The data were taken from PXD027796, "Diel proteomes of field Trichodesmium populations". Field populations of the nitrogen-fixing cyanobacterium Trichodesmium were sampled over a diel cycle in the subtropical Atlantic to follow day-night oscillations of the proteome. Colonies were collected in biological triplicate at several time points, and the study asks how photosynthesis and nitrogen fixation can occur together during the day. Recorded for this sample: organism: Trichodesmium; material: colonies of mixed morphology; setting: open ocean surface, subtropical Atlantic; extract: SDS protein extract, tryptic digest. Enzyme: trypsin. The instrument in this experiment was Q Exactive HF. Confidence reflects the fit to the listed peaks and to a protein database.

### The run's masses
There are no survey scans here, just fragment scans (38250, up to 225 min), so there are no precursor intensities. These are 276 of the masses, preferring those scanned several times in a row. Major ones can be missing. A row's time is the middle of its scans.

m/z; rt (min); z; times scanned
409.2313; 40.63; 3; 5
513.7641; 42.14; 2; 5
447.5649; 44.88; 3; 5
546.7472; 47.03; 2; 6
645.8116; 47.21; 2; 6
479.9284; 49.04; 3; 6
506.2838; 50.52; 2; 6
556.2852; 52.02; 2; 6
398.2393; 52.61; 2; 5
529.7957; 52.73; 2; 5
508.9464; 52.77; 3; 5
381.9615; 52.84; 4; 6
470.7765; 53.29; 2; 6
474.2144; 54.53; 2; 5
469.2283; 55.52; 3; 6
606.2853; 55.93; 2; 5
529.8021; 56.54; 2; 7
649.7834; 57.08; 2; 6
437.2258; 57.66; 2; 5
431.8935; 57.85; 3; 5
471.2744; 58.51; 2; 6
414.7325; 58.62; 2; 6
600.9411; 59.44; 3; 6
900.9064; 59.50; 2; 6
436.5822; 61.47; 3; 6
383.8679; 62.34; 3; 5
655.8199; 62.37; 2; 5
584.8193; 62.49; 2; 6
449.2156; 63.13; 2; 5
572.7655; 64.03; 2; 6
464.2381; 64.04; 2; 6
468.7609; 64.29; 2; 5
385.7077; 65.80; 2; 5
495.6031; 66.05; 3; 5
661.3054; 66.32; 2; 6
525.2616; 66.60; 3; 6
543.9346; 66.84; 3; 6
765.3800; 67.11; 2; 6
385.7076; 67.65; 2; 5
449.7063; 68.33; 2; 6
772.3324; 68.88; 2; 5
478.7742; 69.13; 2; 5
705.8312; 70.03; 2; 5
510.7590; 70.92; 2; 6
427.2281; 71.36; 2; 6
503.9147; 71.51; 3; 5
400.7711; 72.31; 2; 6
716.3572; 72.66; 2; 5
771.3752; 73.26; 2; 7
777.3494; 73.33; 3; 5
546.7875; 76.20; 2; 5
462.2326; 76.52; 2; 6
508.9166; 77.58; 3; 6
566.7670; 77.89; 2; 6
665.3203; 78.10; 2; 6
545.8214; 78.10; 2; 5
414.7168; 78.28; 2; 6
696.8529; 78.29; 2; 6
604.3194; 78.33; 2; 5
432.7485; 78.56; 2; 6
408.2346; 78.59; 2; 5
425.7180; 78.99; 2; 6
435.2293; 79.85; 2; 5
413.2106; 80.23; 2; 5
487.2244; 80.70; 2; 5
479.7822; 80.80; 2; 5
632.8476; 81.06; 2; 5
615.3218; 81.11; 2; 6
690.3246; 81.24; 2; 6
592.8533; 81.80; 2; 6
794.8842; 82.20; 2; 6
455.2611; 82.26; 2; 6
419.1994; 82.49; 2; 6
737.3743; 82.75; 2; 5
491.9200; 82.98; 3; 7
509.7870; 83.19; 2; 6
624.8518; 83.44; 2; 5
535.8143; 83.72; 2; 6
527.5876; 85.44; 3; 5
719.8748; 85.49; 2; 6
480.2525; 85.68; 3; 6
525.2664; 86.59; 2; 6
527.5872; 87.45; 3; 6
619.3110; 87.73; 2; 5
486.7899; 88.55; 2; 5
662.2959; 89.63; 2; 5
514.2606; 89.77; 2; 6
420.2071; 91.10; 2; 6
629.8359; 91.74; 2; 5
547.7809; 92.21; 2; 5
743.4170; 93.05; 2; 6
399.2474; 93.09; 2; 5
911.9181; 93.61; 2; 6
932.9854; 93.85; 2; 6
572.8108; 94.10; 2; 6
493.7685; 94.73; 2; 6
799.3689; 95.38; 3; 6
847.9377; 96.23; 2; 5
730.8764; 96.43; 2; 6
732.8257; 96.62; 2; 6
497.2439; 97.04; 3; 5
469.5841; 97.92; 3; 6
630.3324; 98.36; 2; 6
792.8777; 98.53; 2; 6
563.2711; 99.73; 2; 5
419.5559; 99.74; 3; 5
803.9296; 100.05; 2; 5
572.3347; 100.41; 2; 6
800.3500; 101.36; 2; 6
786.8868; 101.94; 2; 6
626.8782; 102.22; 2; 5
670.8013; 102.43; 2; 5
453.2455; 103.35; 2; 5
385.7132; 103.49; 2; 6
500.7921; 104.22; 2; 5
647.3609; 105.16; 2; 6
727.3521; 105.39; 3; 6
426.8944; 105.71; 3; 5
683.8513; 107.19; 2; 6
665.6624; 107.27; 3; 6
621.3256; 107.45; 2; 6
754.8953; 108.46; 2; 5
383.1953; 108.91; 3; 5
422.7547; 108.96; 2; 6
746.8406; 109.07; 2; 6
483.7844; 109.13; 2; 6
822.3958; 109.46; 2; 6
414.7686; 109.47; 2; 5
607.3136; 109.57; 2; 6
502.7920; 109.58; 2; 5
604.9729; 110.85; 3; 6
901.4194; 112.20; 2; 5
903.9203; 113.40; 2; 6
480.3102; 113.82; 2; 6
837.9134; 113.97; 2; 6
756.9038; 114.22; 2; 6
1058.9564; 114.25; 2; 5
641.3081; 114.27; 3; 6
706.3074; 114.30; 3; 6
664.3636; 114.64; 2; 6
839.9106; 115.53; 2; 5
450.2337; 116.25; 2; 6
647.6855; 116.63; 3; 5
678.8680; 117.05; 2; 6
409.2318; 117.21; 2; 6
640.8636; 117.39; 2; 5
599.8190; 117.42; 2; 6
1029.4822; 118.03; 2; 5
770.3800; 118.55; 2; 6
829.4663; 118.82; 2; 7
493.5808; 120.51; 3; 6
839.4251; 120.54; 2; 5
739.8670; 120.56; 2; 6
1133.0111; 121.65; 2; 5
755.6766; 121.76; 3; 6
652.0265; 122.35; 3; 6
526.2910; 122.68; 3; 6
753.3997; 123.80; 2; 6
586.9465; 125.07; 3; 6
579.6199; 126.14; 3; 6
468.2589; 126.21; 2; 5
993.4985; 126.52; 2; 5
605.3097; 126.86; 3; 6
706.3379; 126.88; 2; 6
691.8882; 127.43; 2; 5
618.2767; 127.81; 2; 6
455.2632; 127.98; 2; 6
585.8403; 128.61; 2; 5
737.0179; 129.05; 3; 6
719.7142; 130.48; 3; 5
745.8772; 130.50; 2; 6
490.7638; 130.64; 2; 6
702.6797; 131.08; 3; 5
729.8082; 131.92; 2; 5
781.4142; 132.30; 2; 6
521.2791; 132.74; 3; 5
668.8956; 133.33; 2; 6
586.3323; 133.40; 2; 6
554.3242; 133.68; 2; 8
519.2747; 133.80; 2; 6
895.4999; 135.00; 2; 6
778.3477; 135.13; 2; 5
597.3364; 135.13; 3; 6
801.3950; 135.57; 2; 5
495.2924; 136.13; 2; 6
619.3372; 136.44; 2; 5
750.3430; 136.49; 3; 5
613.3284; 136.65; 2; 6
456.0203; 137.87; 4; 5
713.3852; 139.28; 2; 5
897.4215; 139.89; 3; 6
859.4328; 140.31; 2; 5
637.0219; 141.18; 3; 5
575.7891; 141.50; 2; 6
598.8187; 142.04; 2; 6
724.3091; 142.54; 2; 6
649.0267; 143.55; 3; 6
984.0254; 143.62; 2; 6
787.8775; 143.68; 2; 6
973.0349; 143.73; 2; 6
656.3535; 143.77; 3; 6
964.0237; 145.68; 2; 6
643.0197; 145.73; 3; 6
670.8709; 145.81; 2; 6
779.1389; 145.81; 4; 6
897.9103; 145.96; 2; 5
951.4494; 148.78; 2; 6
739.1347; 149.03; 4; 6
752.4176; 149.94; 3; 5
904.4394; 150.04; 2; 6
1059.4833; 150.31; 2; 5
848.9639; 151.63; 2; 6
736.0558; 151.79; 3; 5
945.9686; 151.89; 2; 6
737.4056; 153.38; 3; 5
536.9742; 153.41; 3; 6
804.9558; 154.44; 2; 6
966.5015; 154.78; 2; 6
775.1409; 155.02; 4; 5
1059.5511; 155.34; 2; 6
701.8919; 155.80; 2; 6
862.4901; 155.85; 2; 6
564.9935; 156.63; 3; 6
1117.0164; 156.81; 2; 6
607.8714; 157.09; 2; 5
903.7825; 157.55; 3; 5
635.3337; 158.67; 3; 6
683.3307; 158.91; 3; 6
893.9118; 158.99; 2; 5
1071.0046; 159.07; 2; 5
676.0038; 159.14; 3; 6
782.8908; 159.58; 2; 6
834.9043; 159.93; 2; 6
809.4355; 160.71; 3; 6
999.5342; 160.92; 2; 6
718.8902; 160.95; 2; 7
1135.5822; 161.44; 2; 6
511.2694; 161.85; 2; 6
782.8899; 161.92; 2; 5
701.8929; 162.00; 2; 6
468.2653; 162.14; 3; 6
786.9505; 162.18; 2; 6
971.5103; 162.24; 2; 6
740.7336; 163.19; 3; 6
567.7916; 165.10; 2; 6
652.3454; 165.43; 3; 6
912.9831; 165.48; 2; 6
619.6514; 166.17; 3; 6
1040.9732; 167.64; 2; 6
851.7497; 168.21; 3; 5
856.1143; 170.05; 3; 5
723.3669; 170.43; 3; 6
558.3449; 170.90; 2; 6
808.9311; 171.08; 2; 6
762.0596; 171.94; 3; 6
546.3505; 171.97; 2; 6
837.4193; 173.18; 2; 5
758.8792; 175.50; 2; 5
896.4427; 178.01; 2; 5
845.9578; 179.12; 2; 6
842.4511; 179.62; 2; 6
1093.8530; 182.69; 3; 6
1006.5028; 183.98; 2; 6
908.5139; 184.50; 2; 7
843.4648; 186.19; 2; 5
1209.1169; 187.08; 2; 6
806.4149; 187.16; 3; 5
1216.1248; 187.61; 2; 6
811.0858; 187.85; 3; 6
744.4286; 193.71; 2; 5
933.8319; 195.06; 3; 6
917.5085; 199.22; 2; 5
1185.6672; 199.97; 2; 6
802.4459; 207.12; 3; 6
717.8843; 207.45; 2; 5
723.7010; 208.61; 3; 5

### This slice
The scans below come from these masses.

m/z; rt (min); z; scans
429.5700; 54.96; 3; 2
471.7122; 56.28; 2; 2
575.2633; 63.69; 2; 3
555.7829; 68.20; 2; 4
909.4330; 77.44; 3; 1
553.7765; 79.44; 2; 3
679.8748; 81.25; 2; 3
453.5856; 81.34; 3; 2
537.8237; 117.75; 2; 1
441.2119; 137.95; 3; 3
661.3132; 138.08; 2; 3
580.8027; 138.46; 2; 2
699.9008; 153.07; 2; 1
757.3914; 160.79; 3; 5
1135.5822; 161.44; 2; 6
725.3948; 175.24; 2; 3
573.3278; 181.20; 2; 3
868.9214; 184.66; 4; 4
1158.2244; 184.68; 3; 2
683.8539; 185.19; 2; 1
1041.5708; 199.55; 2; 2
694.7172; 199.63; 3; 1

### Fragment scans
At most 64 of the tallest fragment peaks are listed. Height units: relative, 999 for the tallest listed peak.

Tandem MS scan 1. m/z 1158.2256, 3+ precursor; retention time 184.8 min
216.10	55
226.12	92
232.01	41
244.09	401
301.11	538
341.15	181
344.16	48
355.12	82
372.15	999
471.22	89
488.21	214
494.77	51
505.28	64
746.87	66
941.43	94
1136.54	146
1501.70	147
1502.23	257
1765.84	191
Candidates, best first:
* NEGAVPQDFPVPFAHTPSFVGSHITGYDNMLK (tentative)
Annotated peaks: a2 216.10; internal PQ 226.12; b2 244.09; b3 301.11; internal PQD 341.15; a4 344.16; b4-NH3 355.12; b4 372.15; b5 471.22; internal PQDF 488.21; y4 505.28; y8 941.43; b11-H2O 1136.54; y27^2 1501.70; y16 1765.84

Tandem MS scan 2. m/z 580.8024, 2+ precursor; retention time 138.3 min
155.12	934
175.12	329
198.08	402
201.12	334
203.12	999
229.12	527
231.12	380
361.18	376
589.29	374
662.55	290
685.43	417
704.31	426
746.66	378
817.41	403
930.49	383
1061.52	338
Candidates, best first:
* VMIIDLDADR (confident)
Annotated peaks: y1 175.12; internal ID-CO 201.12; a2 203.12; internal ID 229.12; b2 231.12; y3 361.18; y5 589.29; y6 704.31; y7 817.41; y8 930.49; y9 1061.52

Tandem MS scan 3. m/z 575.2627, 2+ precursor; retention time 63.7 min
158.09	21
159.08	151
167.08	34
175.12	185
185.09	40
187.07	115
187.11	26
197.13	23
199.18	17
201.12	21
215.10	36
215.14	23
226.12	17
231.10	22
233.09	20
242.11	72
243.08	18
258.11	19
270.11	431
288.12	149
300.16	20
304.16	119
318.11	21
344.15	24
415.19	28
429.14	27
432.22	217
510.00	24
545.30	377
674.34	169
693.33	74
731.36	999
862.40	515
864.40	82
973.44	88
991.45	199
Candidates, best first:
* GTEMGELQER (confident)
Annotated peaks: y1-NH3 158.09; b2 159.08; y1 175.12; internal GE 187.07; internal TE 231.10; internal QE 258.11; b3-H2O 270.11; b3 288.12; internal GEL 300.16; y2 304.16; internal EMG 318.11; y3-NH3 415.19; y3 432.22; y4 545.30; y5 674.34; y6 731.36; y7 862.40; y8-H2O 973.44; y8 991.45

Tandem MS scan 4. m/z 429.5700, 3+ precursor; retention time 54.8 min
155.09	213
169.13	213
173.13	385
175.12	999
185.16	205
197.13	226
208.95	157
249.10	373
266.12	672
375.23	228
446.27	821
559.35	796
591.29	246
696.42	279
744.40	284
Candidates, best first:
* HQPVEHIASLR (confident)
Annotated peaks: internal PV-CO 169.13; y1 175.12; internal PV 197.13; b2-NH3 249.10; b2 266.12; y3 375.23; y4 446.27; y5 559.35; b5 591.29; y6 696.42

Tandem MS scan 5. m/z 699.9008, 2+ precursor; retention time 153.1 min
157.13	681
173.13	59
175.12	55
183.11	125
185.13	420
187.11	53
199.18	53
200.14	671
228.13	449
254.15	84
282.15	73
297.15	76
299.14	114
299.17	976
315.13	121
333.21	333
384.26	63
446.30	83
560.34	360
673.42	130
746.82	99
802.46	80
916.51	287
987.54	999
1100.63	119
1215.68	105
Candidates, best first:
* ALNIANEINLSVK (confident)
Annotated peaks: a2 157.13; b2 185.13; internal SV 187.11; internal LN-CO 200.14; internal LN 228.13; b3-NH3 282.15; b3 299.17; internal ANE 315.13; y3 333.21; y4 446.30; y5 560.34; y6 673.42; y7 802.46; y8 916.51; y9 987.54; y10 1100.63

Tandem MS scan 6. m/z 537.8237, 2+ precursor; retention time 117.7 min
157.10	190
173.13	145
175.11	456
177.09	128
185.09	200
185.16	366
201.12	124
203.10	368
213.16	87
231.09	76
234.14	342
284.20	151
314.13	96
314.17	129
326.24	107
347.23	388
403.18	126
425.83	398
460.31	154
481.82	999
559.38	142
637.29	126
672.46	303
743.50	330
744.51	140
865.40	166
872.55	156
Candidates, best first:
* ATETIVLLSK (fairly confident)
Annotated peaks: y2 234.14; internal IVL 326.24; y3 347.23; b4 403.18; y4 460.31; y5 559.38; y6 672.46

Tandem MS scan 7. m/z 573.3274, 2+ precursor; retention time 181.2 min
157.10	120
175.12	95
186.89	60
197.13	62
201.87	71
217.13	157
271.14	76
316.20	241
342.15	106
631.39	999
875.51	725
Candidates, best first:
* GVNPFPVLFR (fairly confident)
Annotated peaks: b2 157.10; y1 175.12; internal PV 197.13; b3 271.14; y5^2 316.20; y5 631.39; y7 875.51

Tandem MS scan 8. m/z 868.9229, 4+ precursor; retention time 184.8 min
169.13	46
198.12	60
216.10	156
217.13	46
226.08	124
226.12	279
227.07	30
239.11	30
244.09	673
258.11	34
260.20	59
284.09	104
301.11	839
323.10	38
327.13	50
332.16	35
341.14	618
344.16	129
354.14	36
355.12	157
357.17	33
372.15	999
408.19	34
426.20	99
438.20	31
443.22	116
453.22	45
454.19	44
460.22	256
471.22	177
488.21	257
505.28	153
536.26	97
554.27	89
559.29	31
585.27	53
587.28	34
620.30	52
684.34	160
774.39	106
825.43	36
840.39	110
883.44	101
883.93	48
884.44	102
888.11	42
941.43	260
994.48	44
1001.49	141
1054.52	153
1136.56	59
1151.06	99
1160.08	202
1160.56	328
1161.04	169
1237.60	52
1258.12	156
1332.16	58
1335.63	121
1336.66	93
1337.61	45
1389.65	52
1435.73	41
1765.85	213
Candidates, best first:
* NEGAVPQDFPVPFAHTPSFVGSHITGYDNMLK (fairly confident)
Annotated peaks: internal PQ-CO 198.12; a2 216.10; b2-H2O 226.08; internal PQ 226.12; b2-NH3 227.07; internal HT 239.11; b2 244.09; internal EGA 258.11; y2 260.20; b3-NH3 284.09; b3 301.11; internal PSF 332.16; internal PQD 341.14; a4 344.16; b4-H2O 354.14; b4-NH3 355.12; internal EGAV 357.17; b4 372.15; a5 443.22; b5-NH3 454.19; b5 471.22; internal PQDF 488.21; y4 505.28; internal PFAHT 554.27; internal PQDFP 585.27; y10-H2O^2 587.28; y5 620.30; internal PQDFPV 684.34; y7 840.39; y16^2 883.44; y24^3 888.11; y8 941.43; y27^3 1001.49; y9 1054.52; y21-H2O^2 1151.06; y21^2 1160.08; y23^2 1258.12; y12 1335.63; b26-H2O^2 1336.66; y16 1765.85

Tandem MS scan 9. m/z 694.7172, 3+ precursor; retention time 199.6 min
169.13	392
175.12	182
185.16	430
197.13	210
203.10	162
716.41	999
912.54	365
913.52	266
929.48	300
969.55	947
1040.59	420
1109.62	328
Candidates, best first:
* VLYDAGPVNLAGPVWLLER (fairly confident)
Annotated peaks: internal PV-CO 169.13; y1 175.12; a2 185.16; internal PV 197.13; y5 716.41; y7 912.54; b9 929.48; y8 969.55; y9 1040.59

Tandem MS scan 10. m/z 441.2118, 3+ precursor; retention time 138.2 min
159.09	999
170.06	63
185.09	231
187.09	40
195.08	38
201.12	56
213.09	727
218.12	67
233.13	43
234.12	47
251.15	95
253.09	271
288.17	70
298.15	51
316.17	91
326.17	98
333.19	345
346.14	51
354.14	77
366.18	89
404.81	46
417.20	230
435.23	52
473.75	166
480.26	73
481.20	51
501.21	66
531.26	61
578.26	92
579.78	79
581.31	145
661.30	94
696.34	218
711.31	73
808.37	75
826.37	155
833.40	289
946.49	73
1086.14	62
Candidates, best first:
* YPDLHDTFWK (confident)
Annotated peaks: immonium W 159.09; internal PD-CO 185.09; internal PD 213.09; a2 233.13; internal LH 251.15; internal HD 253.09; y2-NH3 316.17; internal PDL 326.17; y2 333.19; internal HDT 354.14; internal DLH 366.18; y6^2 417.20; y7^2 473.75; y3 480.26; internal DLHD 481.20; internal HDTF 501.21; y8^2 531.26; internal PDLHD 578.26; y9^2 579.78; y4 581.31; y5 696.34; y6 833.40; y7 946.49

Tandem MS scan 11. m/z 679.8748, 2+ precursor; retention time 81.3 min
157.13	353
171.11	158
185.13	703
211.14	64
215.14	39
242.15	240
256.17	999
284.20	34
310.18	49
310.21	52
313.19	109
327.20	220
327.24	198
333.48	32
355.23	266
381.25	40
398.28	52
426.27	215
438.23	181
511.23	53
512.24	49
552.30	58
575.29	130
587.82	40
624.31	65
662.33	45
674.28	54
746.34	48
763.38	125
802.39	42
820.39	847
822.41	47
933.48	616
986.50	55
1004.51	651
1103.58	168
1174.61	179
Candidates, best first:
* ALAVAIGTSHGAYK (confident)
Annotated peaks: a2 157.13; internal AV 171.11; b2 185.13; internal AVA 242.15; b3 256.17; internal LAV 284.20; y2 310.18; a4 327.24; b4 355.23; a5 398.28; b5 426.27; y4 438.23; y11^2 552.30; y5 575.29; y12^2 587.82; y6 662.33; y7-NH3 746.34; y7 763.38; y8 820.39; y9 933.48; y10-H2O 986.50; y10 1004.51; y11 1103.58; y12 1174.61

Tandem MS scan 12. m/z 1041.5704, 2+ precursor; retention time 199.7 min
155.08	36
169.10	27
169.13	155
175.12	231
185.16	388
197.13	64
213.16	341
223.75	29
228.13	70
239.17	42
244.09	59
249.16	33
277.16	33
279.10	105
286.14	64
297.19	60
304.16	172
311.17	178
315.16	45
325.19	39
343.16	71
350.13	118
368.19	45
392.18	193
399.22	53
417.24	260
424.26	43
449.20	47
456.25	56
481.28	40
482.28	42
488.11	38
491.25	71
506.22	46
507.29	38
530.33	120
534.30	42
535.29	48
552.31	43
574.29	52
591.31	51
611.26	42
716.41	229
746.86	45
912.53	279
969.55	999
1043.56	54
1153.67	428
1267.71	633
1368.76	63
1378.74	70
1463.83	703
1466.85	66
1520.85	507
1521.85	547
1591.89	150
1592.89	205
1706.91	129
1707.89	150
Same neutral mass as scan 9, in a different charge state and at about the same time. Recurring here: that scan's y1, y5, y7 and y8.
Candidates, best first:
* VLYDAGPVNLAGPVWLLER (confident)
Annotated peaks: internal GP 155.08; internal PV-CO 169.13; y1 175.12; a2 185.16; internal PV 197.13; b2 213.16; internal NL 228.13; internal DAG 244.09; internal LY-CO 249.16; internal LY 277.16; internal YD 279.10; y2 304.16; internal PVN 311.17; internal AGPV 325.19; internal YDA 350.13; internal GPVN 368.19; internal LYD 392.18; y3 417.24; internal PVNL 424.26; b4 491.25; y4 530.33; internal PVNLAG 552.31; y5 716.41; y7 912.53; y8 969.55; y10 1153.67; y11 1267.71; y13 1463.83; y14 1520.85; y14 13C 1521.85; y15 1591.89; y15 13C 1592.89; y16 1706.91

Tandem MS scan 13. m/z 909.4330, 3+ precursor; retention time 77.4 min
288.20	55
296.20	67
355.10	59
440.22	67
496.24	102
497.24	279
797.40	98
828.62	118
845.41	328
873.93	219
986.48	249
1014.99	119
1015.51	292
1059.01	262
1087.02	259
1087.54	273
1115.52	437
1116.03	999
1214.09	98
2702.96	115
Candidates, best first: unknown

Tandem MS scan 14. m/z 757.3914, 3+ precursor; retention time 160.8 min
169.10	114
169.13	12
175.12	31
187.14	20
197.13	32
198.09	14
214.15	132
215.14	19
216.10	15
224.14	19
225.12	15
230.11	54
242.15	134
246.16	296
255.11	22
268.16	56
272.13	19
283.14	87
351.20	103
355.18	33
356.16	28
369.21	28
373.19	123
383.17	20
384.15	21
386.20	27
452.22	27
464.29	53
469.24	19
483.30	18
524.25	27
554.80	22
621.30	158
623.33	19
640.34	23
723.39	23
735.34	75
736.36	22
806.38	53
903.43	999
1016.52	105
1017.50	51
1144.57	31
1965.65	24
Candidates, best first:
* QLMPAVTIGNTQIPANPYDAR (confident)
Annotated peaks: internal PA 169.10; y1 175.12; internal TI-CO 187.14; internal TI-H2O 197.13; internal NT-H2O 198.09; a2 214.15; internal TI 215.14; internal NT 216.10; b2-H2O 224.14; b2-NH3 225.12; internal TQ 230.11; b2 242.15; y2 246.16; internal PAV 268.16; internal PAN 283.14; b3-H2O 355.18; b3-NH3 356.16; internal PAVT 369.21; b3 373.19; internal TIGN 386.20; y8^2 452.22; y4 524.25; y5 621.30; b6 640.34; b7-H2O 723.39; y6 735.34; y7 806.38; y8 903.43; y9 1016.52; y10 1144.57

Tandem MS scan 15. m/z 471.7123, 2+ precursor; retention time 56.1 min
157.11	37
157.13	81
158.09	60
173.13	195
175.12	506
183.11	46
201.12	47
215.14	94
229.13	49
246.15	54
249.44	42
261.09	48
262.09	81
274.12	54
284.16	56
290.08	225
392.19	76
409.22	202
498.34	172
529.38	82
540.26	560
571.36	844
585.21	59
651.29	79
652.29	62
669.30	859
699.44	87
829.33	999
Candidates, best first:
* IC[Carbamidomethyl]EMYAR (confident)
Annotated peaks: y1-H2O 157.11; y1-NH3 158.09; y1 175.12; y2-NH3 229.13; y2 246.15; internal EM 261.09; internal C[Carbamidomethyl]E-CO 262.09; b2 274.12; internal C[Carbamidomethyl]E 290.08; y3-NH3 392.19; y3 409.22; y4 540.26; y5-H2O 651.29; y5 669.30; y6 829.33

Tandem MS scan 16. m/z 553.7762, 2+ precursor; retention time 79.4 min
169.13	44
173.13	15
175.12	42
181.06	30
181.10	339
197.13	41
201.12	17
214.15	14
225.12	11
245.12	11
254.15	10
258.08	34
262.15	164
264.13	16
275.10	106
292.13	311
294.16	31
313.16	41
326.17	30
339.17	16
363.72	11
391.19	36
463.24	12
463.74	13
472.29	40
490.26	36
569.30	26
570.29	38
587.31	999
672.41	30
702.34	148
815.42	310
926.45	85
Candidates, best first: no reliable match

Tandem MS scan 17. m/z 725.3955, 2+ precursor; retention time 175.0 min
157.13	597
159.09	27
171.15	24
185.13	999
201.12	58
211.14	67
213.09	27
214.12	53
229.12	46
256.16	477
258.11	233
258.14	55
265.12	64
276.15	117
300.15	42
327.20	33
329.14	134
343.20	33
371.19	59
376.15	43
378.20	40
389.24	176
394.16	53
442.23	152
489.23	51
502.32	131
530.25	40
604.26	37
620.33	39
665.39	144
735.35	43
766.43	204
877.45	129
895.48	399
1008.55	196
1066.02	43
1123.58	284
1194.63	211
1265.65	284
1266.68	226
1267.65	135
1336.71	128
Candidates, best first: no peptide assigned

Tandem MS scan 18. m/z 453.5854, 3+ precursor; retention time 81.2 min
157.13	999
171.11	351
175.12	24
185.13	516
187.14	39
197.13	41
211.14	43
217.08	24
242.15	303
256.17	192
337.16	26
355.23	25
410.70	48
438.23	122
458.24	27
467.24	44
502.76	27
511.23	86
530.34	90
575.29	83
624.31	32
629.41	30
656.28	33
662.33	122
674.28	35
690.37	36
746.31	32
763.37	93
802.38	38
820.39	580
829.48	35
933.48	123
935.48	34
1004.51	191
Same neutral mass as scan 11, in a different charge state and at about the same time. Shared peaks include that scan's b4, y4, y5, y6, y7, y8, y9 and y10.
Candidates, best first:
* ALAVAIGTSHGAYK (confident)
Annotated peaks: a2 157.13; internal AV 171.11; b2 185.13; internal AVA 242.15; b3 256.17; b4 355.23; y8^2 410.70; y4 438.23; y9-H2O^2 458.24; y9^2 467.24; y10^2 502.76; y5 575.29; y6 662.33; y7 763.37; y8-H2O 802.38; y8 820.39; y9 933.48; y10 1004.51

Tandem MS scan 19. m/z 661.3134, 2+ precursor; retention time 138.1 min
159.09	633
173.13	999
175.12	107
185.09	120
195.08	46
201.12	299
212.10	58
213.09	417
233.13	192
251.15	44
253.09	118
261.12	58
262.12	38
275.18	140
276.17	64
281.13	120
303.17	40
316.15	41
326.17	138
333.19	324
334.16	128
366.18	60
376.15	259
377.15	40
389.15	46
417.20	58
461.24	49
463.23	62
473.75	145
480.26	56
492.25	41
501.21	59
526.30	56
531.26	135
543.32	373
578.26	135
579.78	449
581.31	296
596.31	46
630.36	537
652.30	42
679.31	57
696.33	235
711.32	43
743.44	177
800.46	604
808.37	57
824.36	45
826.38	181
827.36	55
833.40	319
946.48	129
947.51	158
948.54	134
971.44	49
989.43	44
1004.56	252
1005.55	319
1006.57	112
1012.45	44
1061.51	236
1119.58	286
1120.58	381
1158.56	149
The same neutral mass as scan 10, in a different charge state and at about the same time. Shared peaks include scan 10's y4, y5, y6, y6^2, y7, y7^2, y8^2 and y9^2.
Candidates, best first:
* YPDLHDTFWK (confident)
Annotated peaks: immonium W 159.09; a2 233.13; b2 261.12; internal PDL 326.17; y2 333.19; internal DLH 366.18; b3 376.15; y6^2 417.20; y3-NH3 463.23; y7^2 473.75; y3 480.26; internal HDTF 501.21; y8^2 531.26; internal PDLHD 578.26; y9^2 579.78; y4 581.31; parent-H2O^2 652.30; y5-NH3 679.31; y5 696.33; b7-H2O 824.36; y6 833.40; y7 946.48; b8-H2O 971.44; b8 989.43; y8 1061.51; y9 1158.56

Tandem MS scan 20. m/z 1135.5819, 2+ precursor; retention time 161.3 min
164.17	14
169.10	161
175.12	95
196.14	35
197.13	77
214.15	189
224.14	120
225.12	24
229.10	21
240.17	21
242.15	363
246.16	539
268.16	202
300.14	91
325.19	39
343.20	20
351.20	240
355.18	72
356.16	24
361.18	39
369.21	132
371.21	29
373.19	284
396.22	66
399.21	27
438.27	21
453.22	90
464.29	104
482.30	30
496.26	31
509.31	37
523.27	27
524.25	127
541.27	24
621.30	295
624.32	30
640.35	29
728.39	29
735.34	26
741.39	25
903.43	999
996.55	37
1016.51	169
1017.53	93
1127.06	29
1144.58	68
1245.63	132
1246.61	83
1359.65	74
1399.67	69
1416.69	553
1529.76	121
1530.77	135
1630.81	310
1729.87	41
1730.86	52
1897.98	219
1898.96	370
The same neutral mass as scan 14, at another charge. Shared peaks include scan 14's y1, y2, y4, y5, y6, y8, y9 and y10.
Candidates, best first:
* QLMPAVTIGNTQIPANPYDAR (confident)
Annotated peaks: internal PA 169.10; y1 175.12; a2 214.15; b2-H2O 224.14; b2-NH3 225.12; internal MP 229.10; b2 242.15; y2 246.16; internal PAV 268.16; internal MPA 300.14; internal TQI-H2O 325.19; internal TQI 343.20; b3-H2O 355.18; b3-NH3 356.16; y3 361.18; internal PAVT 369.21; b3 373.19; internal IPAN 396.22; internal MPAV 399.21; b4-NH3 453.22; internal PAVTI 482.30; b5-H2O 523.27; y4 524.25; b5 541.27; y5 621.30; b6 640.35; y6 735.34; b7 741.39; y8 903.43; y9 1016.51; parent-NH3^2 1127.06; y10 1144.58; y11 1245.63; y12 1359.65; y13-NH3 1399.67; y13 1416.69; y14 1529.76; y14 13C 1530.77; y15 1630.81; y16 1729.87; y16 13C 1730.86; y18 1897.98

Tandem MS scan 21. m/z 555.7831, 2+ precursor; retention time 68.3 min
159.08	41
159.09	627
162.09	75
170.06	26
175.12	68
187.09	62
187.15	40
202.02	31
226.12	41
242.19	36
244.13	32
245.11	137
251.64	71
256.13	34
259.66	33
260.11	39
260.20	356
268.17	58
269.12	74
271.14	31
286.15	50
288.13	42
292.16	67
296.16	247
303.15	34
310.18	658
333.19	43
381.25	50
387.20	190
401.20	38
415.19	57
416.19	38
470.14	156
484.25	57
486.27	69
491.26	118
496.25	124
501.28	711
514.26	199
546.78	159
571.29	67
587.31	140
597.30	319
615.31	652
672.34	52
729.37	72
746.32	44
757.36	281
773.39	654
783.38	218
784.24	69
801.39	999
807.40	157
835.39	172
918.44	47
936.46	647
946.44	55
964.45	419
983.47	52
Candidates, best first: unidentified

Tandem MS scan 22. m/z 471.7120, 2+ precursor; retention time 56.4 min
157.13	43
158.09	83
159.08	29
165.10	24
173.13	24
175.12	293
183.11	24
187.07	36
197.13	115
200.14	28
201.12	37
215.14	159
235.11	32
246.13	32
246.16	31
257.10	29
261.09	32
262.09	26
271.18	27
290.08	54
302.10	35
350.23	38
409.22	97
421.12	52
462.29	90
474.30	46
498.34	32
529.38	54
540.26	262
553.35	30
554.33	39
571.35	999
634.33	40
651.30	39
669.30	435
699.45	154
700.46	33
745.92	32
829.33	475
The same precursor as scan 15 and at about the same time. The peaks in common include that scan's y1, y2, y3, y4, y5 and y6.
Candidates, best first:
* IC[Carbamidomethyl]EMYAR (confident)
Annotated peaks: y1-NH3 158.09; y1 175.12; internal YA 235.11; a2 246.13; y2 246.16; internal EM 261.09; internal C[Carbamidomethyl]E-CO 262.09; internal C[Carbamidomethyl]E 290.08; y3 409.22; y4 540.26; y5-H2O 651.30; y5 669.30; y6 829.33

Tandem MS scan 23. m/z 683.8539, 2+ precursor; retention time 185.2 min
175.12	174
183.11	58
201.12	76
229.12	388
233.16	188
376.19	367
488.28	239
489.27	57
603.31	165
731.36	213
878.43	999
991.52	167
Candidates, best first:
* LDFIFQDALER (confident)
Annotated peaks: y1 175.12; a2 201.12; b2 229.12; b3 376.19; y4 488.28; b4 489.27; y5 603.31; y6 731.36; y7 878.43; y8 991.52

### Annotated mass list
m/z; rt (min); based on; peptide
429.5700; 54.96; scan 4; HQPVEHIASLR
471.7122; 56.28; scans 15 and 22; IC[Carbamidomethyl]EMYAR
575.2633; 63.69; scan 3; GTEMGELQER
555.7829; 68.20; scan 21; not assigned
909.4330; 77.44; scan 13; not assigned
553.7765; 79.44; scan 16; not assigned
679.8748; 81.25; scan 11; ALAVAIGTSHGAYK
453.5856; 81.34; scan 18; ALAVAIGTSHGAYK
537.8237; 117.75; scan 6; ATETIVLLSK
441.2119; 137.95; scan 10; YPDLHDTFWK
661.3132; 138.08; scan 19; YPDLHDTFWK
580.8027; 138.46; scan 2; VMIIDLDADR
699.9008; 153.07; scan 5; ALNIANEINLSVK
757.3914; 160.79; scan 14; QLMPAVTIGNTQIPANPYDAR
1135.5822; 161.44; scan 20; QLMPAVTIGNTQIPANPYDAR
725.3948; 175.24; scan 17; not assigned
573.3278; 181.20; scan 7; GVNPFPVLFR
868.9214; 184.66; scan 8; NEGAVPQDFPVPFAHTPSFVGSHITGYDNMLK
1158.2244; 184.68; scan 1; NEGAVPQDFPVPFAHTPSFVGSHITGYDNMLK (uncertain)
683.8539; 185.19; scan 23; LDFIFQDALER
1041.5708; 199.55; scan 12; VLYDAGPVNLAGPVWLLER
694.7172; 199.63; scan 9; VLYDAGPVNLAGPVWLLER